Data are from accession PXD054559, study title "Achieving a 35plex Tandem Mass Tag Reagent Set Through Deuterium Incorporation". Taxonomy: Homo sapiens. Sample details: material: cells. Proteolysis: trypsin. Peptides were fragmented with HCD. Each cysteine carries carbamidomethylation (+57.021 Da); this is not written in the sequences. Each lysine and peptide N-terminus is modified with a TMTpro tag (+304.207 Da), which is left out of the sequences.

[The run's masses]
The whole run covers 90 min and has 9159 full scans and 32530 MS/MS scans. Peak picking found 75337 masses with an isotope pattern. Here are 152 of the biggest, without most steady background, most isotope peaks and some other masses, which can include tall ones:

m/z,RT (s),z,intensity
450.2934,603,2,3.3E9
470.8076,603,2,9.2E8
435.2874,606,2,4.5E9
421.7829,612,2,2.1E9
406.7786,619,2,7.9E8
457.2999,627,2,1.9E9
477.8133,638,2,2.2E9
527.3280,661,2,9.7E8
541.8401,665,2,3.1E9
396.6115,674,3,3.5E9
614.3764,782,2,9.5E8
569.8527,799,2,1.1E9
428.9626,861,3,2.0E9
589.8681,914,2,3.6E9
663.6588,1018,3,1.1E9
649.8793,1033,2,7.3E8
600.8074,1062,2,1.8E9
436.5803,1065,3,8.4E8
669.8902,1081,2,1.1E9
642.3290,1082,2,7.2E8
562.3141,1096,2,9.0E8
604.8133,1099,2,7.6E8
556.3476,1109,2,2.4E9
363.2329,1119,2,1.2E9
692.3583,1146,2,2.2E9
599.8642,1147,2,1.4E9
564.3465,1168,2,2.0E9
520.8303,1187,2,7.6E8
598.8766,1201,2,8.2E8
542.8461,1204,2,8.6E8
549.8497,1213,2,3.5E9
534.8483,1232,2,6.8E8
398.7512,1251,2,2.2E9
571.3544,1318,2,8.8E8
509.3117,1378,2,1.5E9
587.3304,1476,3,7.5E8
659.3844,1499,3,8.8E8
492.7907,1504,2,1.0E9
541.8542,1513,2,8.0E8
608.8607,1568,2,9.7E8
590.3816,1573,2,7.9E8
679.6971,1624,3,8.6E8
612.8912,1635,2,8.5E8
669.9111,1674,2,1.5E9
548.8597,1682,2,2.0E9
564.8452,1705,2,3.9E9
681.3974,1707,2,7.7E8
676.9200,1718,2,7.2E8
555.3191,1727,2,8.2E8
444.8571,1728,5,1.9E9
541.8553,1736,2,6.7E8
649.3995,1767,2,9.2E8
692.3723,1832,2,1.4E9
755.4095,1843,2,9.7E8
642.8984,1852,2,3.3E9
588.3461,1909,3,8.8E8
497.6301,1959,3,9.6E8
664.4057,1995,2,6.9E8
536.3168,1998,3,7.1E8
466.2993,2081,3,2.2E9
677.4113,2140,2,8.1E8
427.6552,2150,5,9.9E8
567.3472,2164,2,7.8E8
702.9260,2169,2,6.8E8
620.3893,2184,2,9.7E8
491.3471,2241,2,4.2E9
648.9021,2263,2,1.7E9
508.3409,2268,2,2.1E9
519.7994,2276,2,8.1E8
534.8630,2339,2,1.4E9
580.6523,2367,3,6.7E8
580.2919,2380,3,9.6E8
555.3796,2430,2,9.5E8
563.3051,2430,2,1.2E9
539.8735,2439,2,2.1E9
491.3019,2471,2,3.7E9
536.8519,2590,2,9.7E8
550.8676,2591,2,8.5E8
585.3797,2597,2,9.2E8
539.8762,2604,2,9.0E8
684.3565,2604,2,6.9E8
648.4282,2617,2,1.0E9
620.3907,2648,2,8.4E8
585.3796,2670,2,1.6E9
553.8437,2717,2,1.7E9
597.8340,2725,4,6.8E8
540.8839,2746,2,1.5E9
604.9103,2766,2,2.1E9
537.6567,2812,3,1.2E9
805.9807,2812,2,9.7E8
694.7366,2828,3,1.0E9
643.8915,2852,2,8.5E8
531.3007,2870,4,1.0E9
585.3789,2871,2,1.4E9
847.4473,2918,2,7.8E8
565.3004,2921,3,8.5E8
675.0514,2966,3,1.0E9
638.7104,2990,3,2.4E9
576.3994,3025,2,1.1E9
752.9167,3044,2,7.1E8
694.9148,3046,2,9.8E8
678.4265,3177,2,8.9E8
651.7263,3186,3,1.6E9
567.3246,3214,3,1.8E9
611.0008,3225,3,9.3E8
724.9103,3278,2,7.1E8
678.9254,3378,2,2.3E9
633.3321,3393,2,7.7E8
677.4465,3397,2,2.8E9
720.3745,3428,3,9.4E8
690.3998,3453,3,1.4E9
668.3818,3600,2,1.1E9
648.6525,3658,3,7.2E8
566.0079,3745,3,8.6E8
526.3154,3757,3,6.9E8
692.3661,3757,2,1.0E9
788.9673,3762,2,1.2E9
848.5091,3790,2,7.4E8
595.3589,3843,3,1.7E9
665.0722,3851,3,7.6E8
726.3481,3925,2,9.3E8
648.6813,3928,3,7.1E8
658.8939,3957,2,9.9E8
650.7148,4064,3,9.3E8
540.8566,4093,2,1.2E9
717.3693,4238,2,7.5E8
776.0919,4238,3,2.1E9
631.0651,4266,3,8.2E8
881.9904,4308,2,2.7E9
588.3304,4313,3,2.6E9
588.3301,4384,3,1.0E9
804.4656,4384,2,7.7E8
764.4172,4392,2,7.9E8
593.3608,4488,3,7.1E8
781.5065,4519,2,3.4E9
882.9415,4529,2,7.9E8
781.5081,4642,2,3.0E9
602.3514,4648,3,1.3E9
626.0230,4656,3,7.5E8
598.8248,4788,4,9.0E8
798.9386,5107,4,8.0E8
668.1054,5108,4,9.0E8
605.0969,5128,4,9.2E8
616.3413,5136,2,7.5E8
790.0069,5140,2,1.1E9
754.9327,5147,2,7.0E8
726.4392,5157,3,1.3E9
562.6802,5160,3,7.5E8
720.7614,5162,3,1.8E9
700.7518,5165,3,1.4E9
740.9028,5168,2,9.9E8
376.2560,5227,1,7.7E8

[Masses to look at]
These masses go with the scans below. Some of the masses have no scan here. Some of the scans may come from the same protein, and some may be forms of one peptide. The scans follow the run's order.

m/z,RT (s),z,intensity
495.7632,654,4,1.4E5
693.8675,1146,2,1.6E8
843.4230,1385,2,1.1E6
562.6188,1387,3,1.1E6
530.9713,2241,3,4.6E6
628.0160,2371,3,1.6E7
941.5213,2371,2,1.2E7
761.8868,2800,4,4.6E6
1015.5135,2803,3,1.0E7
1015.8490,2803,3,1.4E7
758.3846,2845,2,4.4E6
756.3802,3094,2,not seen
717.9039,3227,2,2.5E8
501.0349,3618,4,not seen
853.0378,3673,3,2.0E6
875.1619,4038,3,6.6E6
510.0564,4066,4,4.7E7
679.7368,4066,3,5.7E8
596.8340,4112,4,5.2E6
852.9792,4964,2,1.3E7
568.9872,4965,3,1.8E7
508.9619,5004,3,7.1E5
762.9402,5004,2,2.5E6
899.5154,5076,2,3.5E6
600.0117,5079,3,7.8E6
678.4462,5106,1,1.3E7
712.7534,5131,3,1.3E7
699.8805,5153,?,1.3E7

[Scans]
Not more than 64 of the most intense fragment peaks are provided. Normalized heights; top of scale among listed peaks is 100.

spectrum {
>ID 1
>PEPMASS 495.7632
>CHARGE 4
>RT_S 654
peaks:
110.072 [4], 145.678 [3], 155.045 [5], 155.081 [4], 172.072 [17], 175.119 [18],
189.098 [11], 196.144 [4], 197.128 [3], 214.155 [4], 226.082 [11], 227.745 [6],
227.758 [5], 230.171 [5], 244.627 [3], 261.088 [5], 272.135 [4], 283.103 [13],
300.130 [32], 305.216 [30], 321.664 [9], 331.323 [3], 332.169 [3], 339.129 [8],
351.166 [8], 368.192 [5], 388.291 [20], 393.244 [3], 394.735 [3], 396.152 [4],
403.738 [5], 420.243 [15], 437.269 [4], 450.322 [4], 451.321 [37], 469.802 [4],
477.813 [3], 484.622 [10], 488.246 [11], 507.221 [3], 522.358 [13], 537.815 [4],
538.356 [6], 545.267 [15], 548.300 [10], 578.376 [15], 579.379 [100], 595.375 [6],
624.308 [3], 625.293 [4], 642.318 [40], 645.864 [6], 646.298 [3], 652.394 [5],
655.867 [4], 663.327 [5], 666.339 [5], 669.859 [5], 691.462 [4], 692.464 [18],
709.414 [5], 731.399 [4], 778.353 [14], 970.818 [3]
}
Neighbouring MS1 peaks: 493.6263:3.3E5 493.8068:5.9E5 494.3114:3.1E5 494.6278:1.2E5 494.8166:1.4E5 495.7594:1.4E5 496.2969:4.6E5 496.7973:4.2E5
Fragment assignments:
y_1	175.119
y_4++	244.627
cleaved tag	305.216
y_6++	321.664
b_1	420.243
y_4	488.246
y_7++	537.815
y_5	545.267
b_2	548.300
y_6-H2O	624.308
y_6-NH3	625.293
y_6	642.318
b_3-NH3	646.298
b_3	663.327
b_6++	669.859
b_4	778.353
Best match: DQDDQKPGPSER (almost certain)
Source protein: Scaffold attachment factor B1 (SAFB, Q15424)

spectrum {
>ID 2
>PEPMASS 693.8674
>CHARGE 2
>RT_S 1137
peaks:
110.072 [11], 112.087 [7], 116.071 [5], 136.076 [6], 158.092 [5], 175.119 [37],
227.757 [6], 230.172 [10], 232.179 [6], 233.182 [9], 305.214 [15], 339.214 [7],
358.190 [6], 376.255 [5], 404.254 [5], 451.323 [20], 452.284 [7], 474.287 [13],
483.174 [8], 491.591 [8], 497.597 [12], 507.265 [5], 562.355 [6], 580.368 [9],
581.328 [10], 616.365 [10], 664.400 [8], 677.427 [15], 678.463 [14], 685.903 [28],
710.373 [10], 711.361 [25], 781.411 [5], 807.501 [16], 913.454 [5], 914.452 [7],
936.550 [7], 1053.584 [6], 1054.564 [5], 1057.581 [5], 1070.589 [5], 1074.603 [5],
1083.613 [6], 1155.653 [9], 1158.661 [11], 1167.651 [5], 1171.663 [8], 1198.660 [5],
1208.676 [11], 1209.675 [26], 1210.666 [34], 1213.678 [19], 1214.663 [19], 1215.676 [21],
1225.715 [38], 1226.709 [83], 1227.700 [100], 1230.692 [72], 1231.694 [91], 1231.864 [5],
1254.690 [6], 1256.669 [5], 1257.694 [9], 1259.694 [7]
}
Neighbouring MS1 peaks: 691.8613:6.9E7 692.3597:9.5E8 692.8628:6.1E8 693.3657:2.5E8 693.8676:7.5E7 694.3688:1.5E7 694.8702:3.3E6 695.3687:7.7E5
Fragment assignments: none made
Best match: none found

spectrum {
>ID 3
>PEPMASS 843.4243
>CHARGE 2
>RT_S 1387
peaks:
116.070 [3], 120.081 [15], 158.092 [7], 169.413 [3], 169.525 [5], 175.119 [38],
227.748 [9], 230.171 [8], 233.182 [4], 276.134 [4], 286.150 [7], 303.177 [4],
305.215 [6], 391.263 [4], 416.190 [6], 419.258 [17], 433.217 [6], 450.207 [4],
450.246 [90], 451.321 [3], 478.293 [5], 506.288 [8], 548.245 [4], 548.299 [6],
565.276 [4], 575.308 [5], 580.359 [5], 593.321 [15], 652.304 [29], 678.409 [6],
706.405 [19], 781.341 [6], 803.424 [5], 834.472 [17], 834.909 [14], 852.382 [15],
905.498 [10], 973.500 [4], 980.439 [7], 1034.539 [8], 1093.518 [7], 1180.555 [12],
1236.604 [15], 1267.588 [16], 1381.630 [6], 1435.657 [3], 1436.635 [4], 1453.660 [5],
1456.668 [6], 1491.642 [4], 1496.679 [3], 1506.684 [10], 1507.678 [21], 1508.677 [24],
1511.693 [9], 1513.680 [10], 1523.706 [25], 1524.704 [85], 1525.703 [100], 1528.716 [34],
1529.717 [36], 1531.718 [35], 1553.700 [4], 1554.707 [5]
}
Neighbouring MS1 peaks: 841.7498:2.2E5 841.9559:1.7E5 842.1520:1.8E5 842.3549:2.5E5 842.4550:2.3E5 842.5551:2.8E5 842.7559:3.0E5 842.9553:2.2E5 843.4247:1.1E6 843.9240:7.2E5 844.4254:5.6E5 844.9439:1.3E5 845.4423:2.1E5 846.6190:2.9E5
Fragment assignments:
immonium F	120.081
y_1-NH3	158.092
y_1	175.119
internal FQ	276.134
y_2-NH3	286.150
y_2	303.177
cleaved tag	305.215
a_1	391.263
b_1	419.258
y_3-NH3	433.217
y_3	450.246
a_2	478.293
b_2	506.288
y_4-NH3	548.245
y_4	565.276
b_3-H2O	575.308
b_3	593.321
y_5	652.304
a_4	678.409
b_4	706.405
y_6	781.341
b_5	834.472
precursor-NH3++	834.909
y_7	852.382
b_6	905.498
y_8	980.439
b_7	1034.539
y_9	1093.518
y_10	1180.555
b_9	1236.604
y_11	1267.588
Best match: NSSLQAESDFQR (almost certain)
Source protein: Ubiquitin carboxyl-terminal hydrolase 40 (USP40, Q9NVE5)

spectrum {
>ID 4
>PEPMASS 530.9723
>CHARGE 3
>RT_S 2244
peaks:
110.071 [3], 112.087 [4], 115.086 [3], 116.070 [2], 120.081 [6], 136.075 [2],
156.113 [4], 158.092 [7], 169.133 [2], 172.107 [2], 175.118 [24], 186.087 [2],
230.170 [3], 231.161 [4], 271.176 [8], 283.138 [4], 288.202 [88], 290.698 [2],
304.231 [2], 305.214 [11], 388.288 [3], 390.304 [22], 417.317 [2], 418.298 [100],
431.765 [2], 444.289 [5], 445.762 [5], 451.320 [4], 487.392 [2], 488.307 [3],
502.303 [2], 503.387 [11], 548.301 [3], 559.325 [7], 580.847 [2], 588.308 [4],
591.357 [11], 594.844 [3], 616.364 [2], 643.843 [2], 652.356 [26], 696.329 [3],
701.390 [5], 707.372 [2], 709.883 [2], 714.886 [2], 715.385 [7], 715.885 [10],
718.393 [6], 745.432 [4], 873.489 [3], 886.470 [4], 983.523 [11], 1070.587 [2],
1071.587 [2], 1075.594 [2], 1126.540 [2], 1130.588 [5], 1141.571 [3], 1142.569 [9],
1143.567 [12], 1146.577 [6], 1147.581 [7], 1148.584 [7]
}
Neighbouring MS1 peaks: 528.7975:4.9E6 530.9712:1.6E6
Fragment assignments:
immonium R-NH3	112.087
immonium F	120.081
y_1-NH3	158.092
y_1	175.118
internal GQ	186.087
b_1++	231.161
y_2-NH3	271.176
internal PGQ	283.138
y_2	288.202
cleaved tag	305.214
b_5++	445.762
b_6++	502.303
b_7++	559.325
y_5	588.308
b_2-NH3	591.357
b_8++	594.844
b_9-NH3++	643.843
b_9++	652.356
y_6	701.390
b_4-NH3	745.432
b_5-NH3	873.489
y_8	886.470
y_9	983.523
y_10	1130.588
Best match: RFPGQLNADLR (almost certain)
Source protein: Tubulin beta chain (TUBB, P07437) (or a close relative)

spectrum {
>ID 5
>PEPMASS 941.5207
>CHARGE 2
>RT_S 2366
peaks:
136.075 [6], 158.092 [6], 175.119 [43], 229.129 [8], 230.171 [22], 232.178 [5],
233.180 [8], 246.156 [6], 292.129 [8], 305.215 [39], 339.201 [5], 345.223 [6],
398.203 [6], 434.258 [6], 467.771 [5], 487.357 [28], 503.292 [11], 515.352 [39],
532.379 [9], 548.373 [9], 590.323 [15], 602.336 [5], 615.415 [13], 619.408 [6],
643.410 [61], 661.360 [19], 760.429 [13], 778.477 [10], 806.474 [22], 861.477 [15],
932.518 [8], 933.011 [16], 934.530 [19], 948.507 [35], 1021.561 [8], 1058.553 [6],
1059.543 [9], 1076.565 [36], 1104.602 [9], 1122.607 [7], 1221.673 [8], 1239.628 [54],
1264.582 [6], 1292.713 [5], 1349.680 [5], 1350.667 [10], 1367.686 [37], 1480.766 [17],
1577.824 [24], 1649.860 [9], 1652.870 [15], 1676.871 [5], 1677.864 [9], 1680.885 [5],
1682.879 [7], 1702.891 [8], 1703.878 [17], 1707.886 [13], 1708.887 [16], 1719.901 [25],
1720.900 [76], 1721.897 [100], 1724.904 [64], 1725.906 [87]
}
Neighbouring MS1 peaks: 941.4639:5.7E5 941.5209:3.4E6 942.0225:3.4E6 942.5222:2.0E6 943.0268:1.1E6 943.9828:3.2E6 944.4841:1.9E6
Fragment assignments:
immonium Y	136.075
y_1-NH3	158.092
y_1	175.119
y_2-NH3	229.129
y_2	246.156
internal QY	292.129
cleaved tag	305.215
y_3	345.223
a_2	487.357
y_5	503.292
b_2	515.352
y_6	590.323
a_3	615.415
b_3	643.410
y_7	661.360
y_8	760.429
a_4	778.477
b_4	806.474
y_9	861.477
precursor-H2O++	932.518
precursor-NH3++	933.011
b_5	934.530
y_10	948.507
b_6	1021.561
y_11-H2O	1058.553
y_11-NH3	1059.543
y_11	1076.565
b_7-H2O	1104.602
b_7	1122.607
b_8	1221.673
y_12	1239.628
b_9	1292.713
y_13-H2O	1349.680
y_13-NH3	1350.667
y_13	1367.686
y_14	1480.766
Best match: PLQYQSTVASGTVAR (almost certain)
Source protein: Nucleolar GTP-binding protein 2 (GNL2, Q13823)

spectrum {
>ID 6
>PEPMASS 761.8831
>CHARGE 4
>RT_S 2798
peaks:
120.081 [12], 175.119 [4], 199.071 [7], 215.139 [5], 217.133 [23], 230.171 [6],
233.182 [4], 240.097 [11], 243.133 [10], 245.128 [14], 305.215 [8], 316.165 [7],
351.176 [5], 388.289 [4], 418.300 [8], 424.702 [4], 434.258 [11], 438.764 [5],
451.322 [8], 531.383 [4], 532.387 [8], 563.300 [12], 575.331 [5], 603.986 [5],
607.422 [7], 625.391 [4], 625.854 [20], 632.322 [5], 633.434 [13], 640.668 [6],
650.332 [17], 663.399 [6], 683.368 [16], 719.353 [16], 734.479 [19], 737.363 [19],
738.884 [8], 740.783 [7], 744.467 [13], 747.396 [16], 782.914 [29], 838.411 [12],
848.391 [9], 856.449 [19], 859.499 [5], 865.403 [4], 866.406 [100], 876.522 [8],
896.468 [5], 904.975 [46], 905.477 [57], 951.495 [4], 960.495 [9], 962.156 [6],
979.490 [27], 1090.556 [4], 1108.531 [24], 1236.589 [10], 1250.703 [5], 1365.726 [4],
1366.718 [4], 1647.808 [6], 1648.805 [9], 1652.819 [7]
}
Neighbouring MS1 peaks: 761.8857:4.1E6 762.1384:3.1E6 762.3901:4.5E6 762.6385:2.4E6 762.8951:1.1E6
Fragment assignments:
immonium F	120.081
internal EL-CO	215.139
internal PF-CO	217.133
internal EL	243.133
internal PF	245.128
cleaved tag	305.215
internal PFA	316.165
b_1	434.258
y_5++	438.764
y_1	451.322
b_2	563.300
y_8++	575.331
y_2	607.422
y_9++	625.854
b_3-H2O	632.322
b_3	650.332
y_10++	683.368
b_4-H2O	719.353
b_4	737.363
y_11-NH3++	738.884
y_11++	747.396
y_12++	782.914
a_5	838.411
b_5-H2O	848.391
y_13++	856.449
y_5-NH3	859.499
b_5	866.406
y_5	876.522
y_14-NH3++	896.468
y_14++	904.975
y_14++ iso1	905.477
a_6	951.495
y_15-NH3++	960.495
b_6	979.490
b_7	1108.531
b_8	1236.589
y_9	1250.703
y_10	1365.726
y_10 iso1	1366.718
Best match: EESSELEQPFAQDTSSVGPDRK (highly likely)
Source protein: Scaffold attachment factor B1 (SAFB, Q15424) (or a close relative)

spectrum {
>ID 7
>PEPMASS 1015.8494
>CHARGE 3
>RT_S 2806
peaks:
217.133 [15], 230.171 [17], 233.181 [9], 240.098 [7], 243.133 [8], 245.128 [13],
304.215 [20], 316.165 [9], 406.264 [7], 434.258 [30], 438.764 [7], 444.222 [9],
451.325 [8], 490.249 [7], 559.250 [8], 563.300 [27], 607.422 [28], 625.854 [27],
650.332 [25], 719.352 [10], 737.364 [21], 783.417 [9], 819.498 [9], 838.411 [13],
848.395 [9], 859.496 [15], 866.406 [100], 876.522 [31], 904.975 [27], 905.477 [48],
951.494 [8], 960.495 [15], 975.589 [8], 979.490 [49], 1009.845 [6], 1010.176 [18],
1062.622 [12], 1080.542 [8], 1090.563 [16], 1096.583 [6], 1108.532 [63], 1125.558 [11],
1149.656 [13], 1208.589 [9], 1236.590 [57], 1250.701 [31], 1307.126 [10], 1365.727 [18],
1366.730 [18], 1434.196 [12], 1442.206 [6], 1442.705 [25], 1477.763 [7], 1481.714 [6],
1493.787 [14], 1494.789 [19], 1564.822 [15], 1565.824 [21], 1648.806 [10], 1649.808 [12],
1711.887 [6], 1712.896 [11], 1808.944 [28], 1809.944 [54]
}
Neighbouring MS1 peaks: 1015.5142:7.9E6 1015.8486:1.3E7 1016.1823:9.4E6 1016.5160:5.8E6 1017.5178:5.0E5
Fragment assignments:
internal PF-CO	217.133
internal EL	243.133
internal PF	245.128
y_2++	304.215
internal PFA	316.165
a_1	406.264
b_1	434.258
y_5++	438.764
internal QPFA	444.222
internal PFAQD	559.250
b_2	563.300
y_2	607.422
y_9++	625.854
b_3	650.332
b_4-H2O	719.352
b_4	737.364
y_4	819.498
a_5	838.411
b_5-H2O	848.395
y_5-NH3	859.496
b_5	866.406
y_5	876.522
y_14++	904.975
y_14++ iso1	905.477
a_6	951.494
y_15-NH3++	960.495
y_6	975.589
b_6	979.490
precursor-NH3+++	1009.845
precursor-NH3+++ iso1	1010.176
y_7	1062.622
a_7	1080.542
b_7	1108.532
y_8	1149.656
a_8	1208.589
b_8	1236.590
y_9	1250.701
y_10	1365.727
y_10 iso1	1366.730
y_11	1493.787
y_11 iso1	1494.789
y_12	1564.822
y_12 iso1	1565.824
y_13	1711.887
y_13 iso1	1712.896
y_14	1808.944
y_14 iso1	1809.944
Best match: EESSELEQPFAQDTSSVGPDRK via the M+1 peak (highly likely)
Source protein: Scaffold attachment factor B1 (SAFB, Q15424) (or a close relative)

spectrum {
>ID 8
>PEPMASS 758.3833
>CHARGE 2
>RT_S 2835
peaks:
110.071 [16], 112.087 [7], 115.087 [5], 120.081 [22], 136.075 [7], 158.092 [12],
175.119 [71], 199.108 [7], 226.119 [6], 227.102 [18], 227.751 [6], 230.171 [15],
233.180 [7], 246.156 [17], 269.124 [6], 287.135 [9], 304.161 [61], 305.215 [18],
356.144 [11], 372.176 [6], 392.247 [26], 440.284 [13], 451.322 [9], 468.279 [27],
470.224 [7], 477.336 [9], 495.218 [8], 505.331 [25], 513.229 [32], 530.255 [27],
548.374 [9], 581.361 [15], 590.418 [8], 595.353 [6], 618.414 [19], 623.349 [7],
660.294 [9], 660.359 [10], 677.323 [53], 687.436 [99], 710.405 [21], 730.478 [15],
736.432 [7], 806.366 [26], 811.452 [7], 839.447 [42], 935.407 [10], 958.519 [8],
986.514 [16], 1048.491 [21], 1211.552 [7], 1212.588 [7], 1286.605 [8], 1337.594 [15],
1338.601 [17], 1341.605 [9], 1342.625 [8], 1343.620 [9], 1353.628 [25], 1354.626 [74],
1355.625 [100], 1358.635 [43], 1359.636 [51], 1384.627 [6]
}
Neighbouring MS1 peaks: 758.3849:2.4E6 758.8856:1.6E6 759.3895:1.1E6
Fragment assignments:
immonium R-NH3	112.087
immonium F	120.081
immonium Y	136.075
y_1-NH3	158.092
y_1	175.119
y_2-NH3	287.135
y_2	304.161
cleaved tag	305.215
internal PEE	356.144
internal LEE	372.176
a_1	440.284
b_1	468.279
y_4-NH3	513.229
y_4	530.255
b_2	581.361
y_5-NH3	660.294
y_5	677.323
b_3	710.405
y_6	806.366
a_4	811.452
b_4	839.447
y_7	935.407
a_5	958.519
b_5	986.514
y_8	1048.491
Best match: YLEEFPEER (almost certain)
Source protein: Inositol-pentakisphosphate 2-kinase (IPPK, Q9H8X2)

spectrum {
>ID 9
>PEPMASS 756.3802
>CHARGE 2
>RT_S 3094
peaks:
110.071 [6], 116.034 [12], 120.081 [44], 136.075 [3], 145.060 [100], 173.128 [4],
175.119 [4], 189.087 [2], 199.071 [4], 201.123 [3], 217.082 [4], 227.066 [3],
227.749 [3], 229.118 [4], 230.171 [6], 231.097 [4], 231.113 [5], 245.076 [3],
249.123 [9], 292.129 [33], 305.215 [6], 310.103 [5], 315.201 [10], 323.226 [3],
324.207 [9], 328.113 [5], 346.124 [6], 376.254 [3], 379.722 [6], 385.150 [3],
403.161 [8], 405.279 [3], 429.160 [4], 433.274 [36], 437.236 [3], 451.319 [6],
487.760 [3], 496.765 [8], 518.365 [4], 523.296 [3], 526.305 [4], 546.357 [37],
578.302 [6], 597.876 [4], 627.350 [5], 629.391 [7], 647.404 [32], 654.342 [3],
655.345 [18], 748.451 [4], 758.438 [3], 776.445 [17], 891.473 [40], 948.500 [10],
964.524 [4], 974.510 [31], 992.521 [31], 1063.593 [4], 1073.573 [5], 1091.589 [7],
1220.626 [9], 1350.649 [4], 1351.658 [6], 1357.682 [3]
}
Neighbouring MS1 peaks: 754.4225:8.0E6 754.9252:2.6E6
Fragment assignments:
immonium F	120.081
y_2	145.060
internal TV-CO	173.128
internal DT-CO	189.087
internal DT-H2O	199.071
internal TV	201.123
internal DT	217.082
internal ED-H2O	227.066
internal VE	229.118
internal TE	231.097
internal ED	245.076
y_3	292.129
cleaved tag	305.215
internal TED-H2O	328.113
internal TED	346.124
y_4-H2O	403.161
a_1	405.279
b_1	433.274
a_2	518.365
b_2	546.357
b_3-H2O	629.391
b_3	647.404
a_4	748.451
b_4-H2O	758.438
b_4	776.445
b_5	891.473
a_6	964.524
b_6-H2O	974.510
b_6	992.521
a_7	1063.593
b_7-H2O	1073.573
b_7	1091.589
b_8	1220.626
Best match: QITEDTVEFGS[-18.0106] (highly likely)
Source protein: ATP-binding cassette sub-family D member 3 (ABCD3, P28288)

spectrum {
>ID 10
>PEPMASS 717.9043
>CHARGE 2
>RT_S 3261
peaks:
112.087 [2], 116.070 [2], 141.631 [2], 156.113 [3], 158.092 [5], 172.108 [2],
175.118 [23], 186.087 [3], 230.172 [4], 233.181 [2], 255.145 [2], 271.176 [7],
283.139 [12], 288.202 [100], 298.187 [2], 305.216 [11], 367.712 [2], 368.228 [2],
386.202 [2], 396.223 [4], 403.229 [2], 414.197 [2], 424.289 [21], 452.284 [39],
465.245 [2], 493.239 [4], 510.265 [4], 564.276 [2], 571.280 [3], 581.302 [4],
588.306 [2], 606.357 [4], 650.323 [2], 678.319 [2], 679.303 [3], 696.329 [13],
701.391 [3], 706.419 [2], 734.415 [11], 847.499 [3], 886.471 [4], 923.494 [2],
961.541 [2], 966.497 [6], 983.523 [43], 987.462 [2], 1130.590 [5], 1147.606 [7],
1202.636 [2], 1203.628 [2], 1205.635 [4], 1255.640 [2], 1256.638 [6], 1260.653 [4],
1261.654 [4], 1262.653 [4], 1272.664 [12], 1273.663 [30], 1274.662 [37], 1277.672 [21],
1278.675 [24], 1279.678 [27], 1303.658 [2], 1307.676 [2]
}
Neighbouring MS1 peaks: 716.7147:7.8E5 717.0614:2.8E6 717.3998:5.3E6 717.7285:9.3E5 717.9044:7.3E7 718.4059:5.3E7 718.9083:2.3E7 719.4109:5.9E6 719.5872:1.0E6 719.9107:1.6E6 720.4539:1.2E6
Against scan 4, the neutral mass is about 156.10 Da lighter. The peaks in common include scan 4's y_1, y_2, y_5, y_6, y_8 and y_9.
Fragment assignments:
immonium R-NH3	112.087
y_1-NH3	158.092
y_1	175.118
internal GQ	186.087
y_2-NH3	271.176
internal PGQ	283.139
y_2	288.202
cleaved tag	305.216
y_3-NH3	386.202
internal PGQL	396.223
y_3	403.229
internal LNAD	414.197
a_1	424.289
b_1	452.284
internal PGQLN	510.265
y_5-NH3	571.280
internal PGQLNA	581.302
y_5	588.306
b_3	606.357
y_6	701.391
a_4	706.419
b_4	734.415
b_5	847.499
y_8	886.471
b_6	961.541
y_9-NH3	966.497
y_9	983.523
b_8	1147.606
Best match: FPGQLNADLR (almost certain)
Source protein: Tubulin beta chain (TUBB, P07437) (or a close relative)

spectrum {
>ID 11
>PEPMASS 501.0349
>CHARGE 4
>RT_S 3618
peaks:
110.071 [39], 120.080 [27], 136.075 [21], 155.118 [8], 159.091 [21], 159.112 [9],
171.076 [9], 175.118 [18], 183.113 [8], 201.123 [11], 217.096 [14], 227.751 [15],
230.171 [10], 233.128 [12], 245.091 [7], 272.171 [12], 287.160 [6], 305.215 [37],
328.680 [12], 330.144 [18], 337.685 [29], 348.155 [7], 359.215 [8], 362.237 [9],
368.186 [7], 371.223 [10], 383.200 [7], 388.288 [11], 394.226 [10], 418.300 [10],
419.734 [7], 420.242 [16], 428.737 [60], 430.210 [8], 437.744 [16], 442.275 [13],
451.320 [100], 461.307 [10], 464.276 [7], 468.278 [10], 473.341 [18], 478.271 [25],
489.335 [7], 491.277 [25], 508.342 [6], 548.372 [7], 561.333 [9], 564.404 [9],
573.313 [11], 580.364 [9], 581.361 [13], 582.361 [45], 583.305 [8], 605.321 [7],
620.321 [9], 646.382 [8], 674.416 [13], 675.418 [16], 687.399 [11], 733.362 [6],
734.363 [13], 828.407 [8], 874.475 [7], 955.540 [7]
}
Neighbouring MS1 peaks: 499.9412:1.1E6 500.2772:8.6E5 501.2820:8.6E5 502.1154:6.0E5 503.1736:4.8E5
Fragment assignments:
immonium H	110.071
immonium Y	136.075
internal IS-H2O	183.113
internal IS	201.123
b_2++	287.160
cleaved tag	305.215
b_3-H2O++	328.680
internal PYS-H2O	330.144
b_3++	337.685
internal PYS	348.155
b_4++	394.226
b_5-H2O++	428.737
b_5++	437.744
y_1	451.320
b_6-H2O++	478.271
b_2	573.313
y_2	582.361
b_5	874.475
b_6-H2O	955.540
Best match: MHTISVPYSVMK (almost certain)
Source protein: Disco-interacting protein 2 homolog B (DIP2B, Q9P265)

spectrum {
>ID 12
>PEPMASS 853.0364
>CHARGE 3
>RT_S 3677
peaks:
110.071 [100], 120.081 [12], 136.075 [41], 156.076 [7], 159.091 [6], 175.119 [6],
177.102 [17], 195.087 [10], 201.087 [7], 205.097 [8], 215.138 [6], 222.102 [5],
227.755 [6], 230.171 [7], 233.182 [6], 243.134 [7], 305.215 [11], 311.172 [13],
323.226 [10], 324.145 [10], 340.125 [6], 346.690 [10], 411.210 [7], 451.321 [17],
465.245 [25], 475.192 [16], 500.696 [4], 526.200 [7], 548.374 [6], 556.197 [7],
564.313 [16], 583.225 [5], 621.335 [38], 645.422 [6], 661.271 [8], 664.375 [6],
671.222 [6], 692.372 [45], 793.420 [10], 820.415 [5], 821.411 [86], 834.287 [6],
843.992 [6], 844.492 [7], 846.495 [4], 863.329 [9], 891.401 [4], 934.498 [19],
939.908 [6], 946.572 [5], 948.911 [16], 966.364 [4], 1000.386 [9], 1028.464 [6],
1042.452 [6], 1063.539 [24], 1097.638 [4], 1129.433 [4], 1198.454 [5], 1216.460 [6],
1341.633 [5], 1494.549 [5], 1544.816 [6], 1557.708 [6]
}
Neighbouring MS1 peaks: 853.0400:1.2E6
Fragment assignments:
immonium H	110.071
immonium F	120.081
immonium Y	136.075
immonium W	159.091
internal GF-CO	177.102
internal HG	195.087
internal AE	201.087
internal GF	205.097
internal EL-CO	215.138
internal EL	243.134
cleaved tag	305.215
internal WH	324.145
internal HSD	340.125
b_1	465.245
y_4	475.192
y_8++	500.696
internal HSDW	526.200
b_2	564.313
b_3	621.335
y_5	661.271
a_4	664.375
b_4	692.372
a_5	793.420
b_5	821.411
y_7	863.329
b_13++	891.401
b_6	934.498
b_14-H2O++	939.908
b_14++	948.911
y_8	1000.386
b_7	1063.539
y_9	1129.433
y_10-H2O	1198.454
y_10	1216.460
b_9	1341.633
y_12	1494.549
b_11	1557.708
Best match: CVGAELEYDSEHSDWHGFD (almost certain)
Source protein: Adipose-secreted signaling protein (ADISSP, Q9GZN8)

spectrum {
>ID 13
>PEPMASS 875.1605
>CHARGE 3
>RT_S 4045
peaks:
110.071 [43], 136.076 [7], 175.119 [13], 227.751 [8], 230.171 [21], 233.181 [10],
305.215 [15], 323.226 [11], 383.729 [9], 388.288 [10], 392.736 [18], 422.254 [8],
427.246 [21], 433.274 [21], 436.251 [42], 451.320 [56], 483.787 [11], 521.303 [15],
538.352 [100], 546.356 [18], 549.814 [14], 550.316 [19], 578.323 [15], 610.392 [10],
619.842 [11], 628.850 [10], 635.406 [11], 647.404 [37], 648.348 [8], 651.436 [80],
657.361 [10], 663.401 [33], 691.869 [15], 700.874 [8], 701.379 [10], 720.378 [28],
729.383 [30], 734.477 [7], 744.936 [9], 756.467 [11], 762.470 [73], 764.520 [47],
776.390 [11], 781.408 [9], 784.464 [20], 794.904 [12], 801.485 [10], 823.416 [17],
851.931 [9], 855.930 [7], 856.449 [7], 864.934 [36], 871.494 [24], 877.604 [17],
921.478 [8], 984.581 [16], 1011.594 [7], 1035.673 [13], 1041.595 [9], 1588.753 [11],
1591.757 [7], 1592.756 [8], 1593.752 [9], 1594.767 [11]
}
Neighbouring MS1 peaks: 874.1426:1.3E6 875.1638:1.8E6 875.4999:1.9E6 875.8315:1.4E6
Fragment assignments:
immonium H	110.071
cleaved tag	305.215
b_4-H2O++	383.729
b_4++	392.736
b_5-H2O++	427.246
b_1	433.274
b_5++	436.251
y_1	451.320
b_6-H2O++	483.787
b_7++	521.303
y_2	538.352
b_2	546.356
b_8++	549.814
b_8++ iso1	550.316
b_9++	578.323
b_10-H2O++	619.842
b_10++	628.850
b_3	647.404
b_11-H2O++	648.348
y_3	651.436
b_11++	657.361
b_12-H2O++	691.869
b_12++	700.874
b_12++ iso1	701.379
b_13-H2O++	720.378
b_13++	729.383
a_4	756.467
y_4	764.520
b_4	784.464
b_14++	794.904
b_15++	823.416
b_16-H2O++	864.934
b_5	871.494
y_5	877.604
b_17-H2O++	921.478
b_6	984.581
y_7	1035.673
b_7	1041.595
Best match: QLTHSLGGGTGSGMGTLLISK (more likely than not) or QLTHSLGGGTGSGMGTLLLSK (less likely)
Mass alone cannot separate the I and L versions.
Source protein: Tubulin beta chain (TUBB, P07437) (or a close relative)

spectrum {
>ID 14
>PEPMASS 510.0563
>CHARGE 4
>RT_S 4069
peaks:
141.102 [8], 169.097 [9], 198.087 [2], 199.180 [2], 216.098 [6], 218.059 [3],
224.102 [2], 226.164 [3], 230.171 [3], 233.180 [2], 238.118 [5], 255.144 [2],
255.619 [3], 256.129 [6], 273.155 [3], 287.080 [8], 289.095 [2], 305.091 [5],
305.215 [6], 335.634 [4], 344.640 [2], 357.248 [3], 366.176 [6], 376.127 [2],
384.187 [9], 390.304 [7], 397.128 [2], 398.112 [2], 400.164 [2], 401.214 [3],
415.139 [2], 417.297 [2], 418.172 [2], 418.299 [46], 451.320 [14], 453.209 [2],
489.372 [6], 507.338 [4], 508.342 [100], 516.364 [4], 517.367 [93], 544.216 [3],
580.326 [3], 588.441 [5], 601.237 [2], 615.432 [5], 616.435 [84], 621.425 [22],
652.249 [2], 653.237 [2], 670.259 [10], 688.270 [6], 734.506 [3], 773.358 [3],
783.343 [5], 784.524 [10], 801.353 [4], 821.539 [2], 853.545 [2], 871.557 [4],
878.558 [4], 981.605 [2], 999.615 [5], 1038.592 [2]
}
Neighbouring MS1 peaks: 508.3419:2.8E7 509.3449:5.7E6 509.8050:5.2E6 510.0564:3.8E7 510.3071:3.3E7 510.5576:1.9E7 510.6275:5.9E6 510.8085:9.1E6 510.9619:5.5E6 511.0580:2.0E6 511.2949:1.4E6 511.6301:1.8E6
Fragment assignments:
internal PA-CO	141.102
internal PA	169.097
internal SQ-H2O	198.087
internal SQ	216.098
internal CG	218.059
y_1++	226.164
internal PAS-H2O	238.118
internal PAS	256.129
internal CGS-H2O	287.080
internal QC	289.095
internal CGS	305.091
cleaved tag	305.215
internal SQC	376.127
internal PASQ	384.187
a_1	390.304
internal CGSL	418.172
b_1	418.299
y_1	451.320
a_2	489.372
y_2	508.342
b_2	517.367
internal PASQC	544.216
a_3	588.441
internal PASQCG	601.237
b_3	616.435
y_3	621.425
y_4	734.506
b_5	784.524
y_5	821.539
b_6-H2O	853.545
b_6	871.557
y_6	878.558
b_7-H2O	981.605
b_7	999.615
y_7	1038.592
Best match: LVVPASQCGSLIGK (almost certain)
Source protein: Poly(rC)-binding protein 2 (PCBP2, Q15366) (or a close relative)

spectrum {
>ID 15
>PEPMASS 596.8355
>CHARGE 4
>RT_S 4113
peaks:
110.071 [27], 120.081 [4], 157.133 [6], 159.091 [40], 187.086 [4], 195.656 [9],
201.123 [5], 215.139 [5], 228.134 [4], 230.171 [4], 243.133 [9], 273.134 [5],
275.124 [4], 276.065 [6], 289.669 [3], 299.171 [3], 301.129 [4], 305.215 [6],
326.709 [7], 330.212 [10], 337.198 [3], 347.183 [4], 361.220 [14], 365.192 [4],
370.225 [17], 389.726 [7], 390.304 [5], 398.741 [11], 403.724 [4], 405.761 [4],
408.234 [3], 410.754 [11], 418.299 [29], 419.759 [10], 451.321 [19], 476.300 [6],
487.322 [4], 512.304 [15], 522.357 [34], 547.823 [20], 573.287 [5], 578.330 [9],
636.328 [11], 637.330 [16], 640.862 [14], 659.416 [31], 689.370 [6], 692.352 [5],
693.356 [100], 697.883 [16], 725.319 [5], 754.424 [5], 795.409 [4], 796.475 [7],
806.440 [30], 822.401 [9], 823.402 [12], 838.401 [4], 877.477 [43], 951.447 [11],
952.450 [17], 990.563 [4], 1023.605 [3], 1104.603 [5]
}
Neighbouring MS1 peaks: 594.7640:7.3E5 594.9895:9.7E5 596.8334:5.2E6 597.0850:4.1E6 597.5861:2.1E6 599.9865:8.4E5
Fragment assignments:
immonium H	110.071
immonium W	159.091
internal IN	228.134
internal NW-CO	273.134
internal HH	275.124
internal CD	276.065
internal AIN	299.171
internal NW	301.129
cleaved tag	305.215
y_3++	330.212
internal GGLH	365.192
a_1	390.304
y_4++	398.741
b_1	418.299
y_1	451.321
y_7++	512.304
y_2	522.357
y_8++	547.823
b_2	578.330
y_9++	640.862
y_3	659.416
y_10-NH3++	689.370
b_3	693.356
y_10++	697.883
y_11++	754.424
y_4	796.475
b_4	806.440
b_5	877.477
b_6	990.563
y_7	1023.605
b_7	1104.603
Best match: ICDIAINWAGGLHHAK (almost certain)
Source protein: Histone deacetylase 3 (HDAC3, O15379)

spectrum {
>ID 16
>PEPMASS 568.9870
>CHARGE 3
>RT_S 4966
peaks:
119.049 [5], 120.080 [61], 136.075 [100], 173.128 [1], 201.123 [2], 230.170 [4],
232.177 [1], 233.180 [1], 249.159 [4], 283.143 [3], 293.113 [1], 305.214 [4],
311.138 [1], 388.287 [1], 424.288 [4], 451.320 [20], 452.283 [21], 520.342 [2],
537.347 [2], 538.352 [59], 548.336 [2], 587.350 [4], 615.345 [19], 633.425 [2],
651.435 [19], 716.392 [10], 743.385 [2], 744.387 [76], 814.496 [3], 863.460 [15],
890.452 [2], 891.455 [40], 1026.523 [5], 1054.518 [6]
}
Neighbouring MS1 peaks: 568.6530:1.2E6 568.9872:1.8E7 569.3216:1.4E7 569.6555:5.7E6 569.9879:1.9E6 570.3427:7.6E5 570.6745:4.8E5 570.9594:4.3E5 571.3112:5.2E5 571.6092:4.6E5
Fragment assignments:
immonium F	120.080
immonium Y	136.075
internal LS-CO	173.128
internal LS	201.123
internal FY-CO	283.143
internal YE	293.113
cleaved tag	305.214
internal FY	311.138
a_1	424.288
y_1	451.320
b_1	452.283
y_2-H2O	520.342
y_2	538.352
a_2	587.350
b_2	615.345
y_3-H2O	633.425
y_3	651.435
a_3	716.392
b_3	744.387
y_4	814.496
a_4	863.460
b_4	891.455
a_5	1026.523
b_5	1054.518
Best match: FYEFYLSK (almost certain)
Source protein: Zinc finger MYM-type protein 3 (ZMYM3, Q14202)

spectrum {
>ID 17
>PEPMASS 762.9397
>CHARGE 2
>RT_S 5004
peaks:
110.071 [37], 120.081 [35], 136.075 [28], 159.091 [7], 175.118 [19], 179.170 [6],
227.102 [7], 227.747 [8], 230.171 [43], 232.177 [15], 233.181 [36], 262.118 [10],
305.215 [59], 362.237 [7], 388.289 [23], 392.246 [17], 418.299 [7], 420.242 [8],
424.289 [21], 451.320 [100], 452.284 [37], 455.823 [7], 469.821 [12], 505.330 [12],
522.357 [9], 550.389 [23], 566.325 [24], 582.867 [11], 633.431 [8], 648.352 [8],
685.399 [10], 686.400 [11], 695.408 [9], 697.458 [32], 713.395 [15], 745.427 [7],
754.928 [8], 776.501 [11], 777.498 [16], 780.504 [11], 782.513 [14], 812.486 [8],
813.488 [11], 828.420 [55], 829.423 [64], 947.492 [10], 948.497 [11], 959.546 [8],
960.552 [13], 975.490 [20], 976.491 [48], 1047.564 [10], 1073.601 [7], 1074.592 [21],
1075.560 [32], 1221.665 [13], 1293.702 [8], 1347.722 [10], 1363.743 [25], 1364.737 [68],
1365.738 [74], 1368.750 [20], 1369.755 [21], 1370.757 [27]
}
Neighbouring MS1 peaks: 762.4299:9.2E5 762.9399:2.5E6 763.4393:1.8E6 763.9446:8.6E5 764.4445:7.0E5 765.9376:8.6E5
Fragment assignments:
immonium F	120.081
cleaved tag	305.215
a_1	424.289
y_1	451.320
b_1	452.284
y_2	550.389
b_2	566.325
a_3	685.399
y_3	697.458
b_3	713.395
y_4	812.486
b_4	828.420
a_5	947.492
a_5 iso1	948.497
y_5	959.546
b_5	975.490
y_6	1073.601
Best match: FNFDFVK (almost certain)
Source protein: Ubiquitin carboxyl-terminal hydrolase 40 (USP40, Q9NVE5)

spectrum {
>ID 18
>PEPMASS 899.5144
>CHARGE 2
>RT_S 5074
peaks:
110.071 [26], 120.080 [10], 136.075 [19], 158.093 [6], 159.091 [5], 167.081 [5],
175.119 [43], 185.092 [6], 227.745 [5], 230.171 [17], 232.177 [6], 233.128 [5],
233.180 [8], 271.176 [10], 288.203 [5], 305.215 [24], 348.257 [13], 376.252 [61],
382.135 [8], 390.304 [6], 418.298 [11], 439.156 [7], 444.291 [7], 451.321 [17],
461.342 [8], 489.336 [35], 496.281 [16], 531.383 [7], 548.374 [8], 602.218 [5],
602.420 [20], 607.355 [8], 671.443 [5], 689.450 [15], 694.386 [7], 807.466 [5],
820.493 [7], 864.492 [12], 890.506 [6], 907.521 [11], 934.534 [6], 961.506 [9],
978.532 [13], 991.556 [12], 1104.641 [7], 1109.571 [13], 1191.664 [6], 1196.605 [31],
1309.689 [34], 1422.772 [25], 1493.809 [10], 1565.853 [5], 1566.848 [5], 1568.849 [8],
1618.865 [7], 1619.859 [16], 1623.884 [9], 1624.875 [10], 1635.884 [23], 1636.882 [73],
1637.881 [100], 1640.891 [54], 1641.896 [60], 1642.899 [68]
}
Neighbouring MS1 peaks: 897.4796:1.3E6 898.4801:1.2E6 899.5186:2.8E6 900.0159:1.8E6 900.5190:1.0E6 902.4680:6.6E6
Fragment assignments:
immonium Y	136.075
y_1-NH3	158.093
y_1	175.119
y_2-NH3	271.176
y_2	288.203
cleaved tag	305.215
a_1	348.257
b_1	376.252
y_4	444.291
a_2	461.342
b_2	489.336
b_3	602.420
y_5	607.355
b_4-H2O	671.443
b_4	689.450
y_6	694.386
y_7	807.466
b_5	820.493
y_8	864.492
precursor-H2O++	890.506
b_6	934.534
y_9-NH3	961.506
y_9	978.532
b_7	991.556
b_8	1104.641
y_10	1109.571
b_9	1191.664
y_11	1196.605
y_12	1309.689
y_13	1422.772
b_12-NH3	1493.809
Best match: AILSMNGLSYGVIR (almost certain)
Source protein: Disco-interacting protein 2 homolog B (DIP2B, Q9P265)

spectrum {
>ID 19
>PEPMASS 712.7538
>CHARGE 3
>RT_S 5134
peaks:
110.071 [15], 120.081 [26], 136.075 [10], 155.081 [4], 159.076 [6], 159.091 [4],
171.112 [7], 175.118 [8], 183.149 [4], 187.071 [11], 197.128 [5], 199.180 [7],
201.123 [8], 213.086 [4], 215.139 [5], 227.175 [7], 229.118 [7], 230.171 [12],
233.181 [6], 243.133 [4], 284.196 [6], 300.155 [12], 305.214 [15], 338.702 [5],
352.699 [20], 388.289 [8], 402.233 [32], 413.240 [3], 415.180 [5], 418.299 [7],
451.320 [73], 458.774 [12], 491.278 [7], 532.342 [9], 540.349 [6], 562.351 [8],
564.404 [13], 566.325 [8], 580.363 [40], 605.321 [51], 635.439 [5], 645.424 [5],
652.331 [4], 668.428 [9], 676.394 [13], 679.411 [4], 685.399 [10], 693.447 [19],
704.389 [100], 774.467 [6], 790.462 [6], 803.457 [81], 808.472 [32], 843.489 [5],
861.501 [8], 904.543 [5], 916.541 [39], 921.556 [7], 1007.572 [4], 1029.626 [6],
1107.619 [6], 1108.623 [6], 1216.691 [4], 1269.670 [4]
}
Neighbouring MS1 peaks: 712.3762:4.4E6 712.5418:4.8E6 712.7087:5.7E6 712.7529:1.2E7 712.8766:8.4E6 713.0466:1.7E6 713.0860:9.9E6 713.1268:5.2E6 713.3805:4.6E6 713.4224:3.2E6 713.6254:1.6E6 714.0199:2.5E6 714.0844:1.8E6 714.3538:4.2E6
Fragment assignments:
internal GE-CO	159.076
internal LG	171.112
internal GE	187.071
internal LL-CO	199.180
internal ID-CO	201.123
internal EI-CO	215.139
internal LL	227.175
internal ID	229.118
internal EI	243.133
internal LLG	284.196
internal LGE	300.155
cleaved tag	305.214
internal LLGE	413.240
internal GEID	415.180
y_1	451.320
b_2	491.278
y_2-H2O	562.351
y_2	580.363
b_3	605.321
a_4	676.394
y_3	693.447
b_4	704.389
y_4-H2O	790.462
b_5	803.457
y_4	808.472
b_6	916.541
y_5	921.556
b_7	1029.626
y_7	1107.619
y_7 iso1	1108.623
Best match: GENVVLLGEIDLEK (almost certain)
Source protein: U6 snRNA-associated Sm-like protein LSm1 (LSM1, O15116)

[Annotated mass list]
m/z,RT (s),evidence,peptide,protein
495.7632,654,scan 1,DQDDQKPGPSER,SAFB
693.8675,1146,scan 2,unlabelled,-
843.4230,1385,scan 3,NSSLQAESDFQR,USP40
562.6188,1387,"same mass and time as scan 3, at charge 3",NSSLQAESDFQR,USP40
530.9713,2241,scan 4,RFPGQLNADLR,TUBB (or a close relative)
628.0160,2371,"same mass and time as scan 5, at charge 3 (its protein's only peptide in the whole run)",PLQYQSTVASGTVAR,GNL2 (rests on one peptide)
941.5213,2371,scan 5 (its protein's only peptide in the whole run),PLQYQSTVASGTVAR,GNL2 (rests on one peptide)
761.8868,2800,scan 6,EESSELEQPFAQDTSSVGPDRK,SAFB (or a close relative)
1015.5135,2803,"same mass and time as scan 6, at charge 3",EESSELEQPFAQDTSSVGPDRK,SAFB (or a close relative)
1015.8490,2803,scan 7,EESSELEQPFAQDTSSVGPDRK via the M+1 peak,SAFB (or a close relative)
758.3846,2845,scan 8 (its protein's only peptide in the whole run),YLEEFPEER,IPPK (rests on one peptide)
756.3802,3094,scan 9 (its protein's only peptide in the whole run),QITEDTVEFGS[-18.0106],ABCD3 (rests on one peptide)
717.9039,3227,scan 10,FPGQLNADLR,TUBB (or a close relative)
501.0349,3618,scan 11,MHTISVPYSVMK,DIP2B
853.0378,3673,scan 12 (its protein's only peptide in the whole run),CVGAELEYDSEHSDWHGFD,ADISSP (rests on one peptide)
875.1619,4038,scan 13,QLTHSLGGGTGSGMGTLLISK (I or L uncertain),TUBB (or a close relative)
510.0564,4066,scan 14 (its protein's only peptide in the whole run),LVVPASQCGSLIGK,PCBP2 (or a close relative) (rests on one peptide)
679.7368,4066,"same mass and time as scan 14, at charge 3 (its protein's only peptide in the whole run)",LVVPASQCGSLIGK,PCBP2 (or a close relative) (rests on one peptide)
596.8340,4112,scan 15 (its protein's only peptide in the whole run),ICDIAINWAGGLHHAK,HDAC3 (rests on one peptide)
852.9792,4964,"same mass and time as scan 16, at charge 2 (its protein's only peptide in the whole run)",FYEFYLSK,ZMYM3 (rests on one peptide)
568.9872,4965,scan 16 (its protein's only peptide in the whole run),FYEFYLSK,ZMYM3 (rests on one peptide)
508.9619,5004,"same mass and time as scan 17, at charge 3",FNFDFVK,USP40
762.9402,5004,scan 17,FNFDFVK,USP40
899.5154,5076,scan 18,AILSMNGLSYGVIR,DIP2B
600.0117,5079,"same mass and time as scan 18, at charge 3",AILSMNGLSYGVIR,DIP2B
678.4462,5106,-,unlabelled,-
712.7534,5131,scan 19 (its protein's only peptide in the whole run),GENVVLLGEIDLEK,LSM1 (rests on one peptide)
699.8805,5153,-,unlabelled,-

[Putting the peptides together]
- Scans 1, 6 and 7: 2 peptides of Scaffold attachment factor B1 (SAFB, Q15424). These scans cover residues 232-253 and 538-549 of its 915 residues. 1 of the peptides could also come from a close relative.
- Scans 3 and 17: 2 peptides of Ubiquitin carboxyl-terminal hydrolase 40 (USP40, Q9NVE5). These scans cover residues 249-255 and 412-423 of its 1235 residues.
- Scans 4, 10 and 13: 3 peptides of Tubulin beta chain (TUBB, P07437). These scans cover residues 134-154 and 241-251 of its 444 residues. Each could also come from a close relative.
- Scans 11 and 18: 2 peptides of Disco-interacting protein 2 homolog B (DIP2B, Q9P265). These scans cover residues 579-590 and 695-708 of its 1576 residues.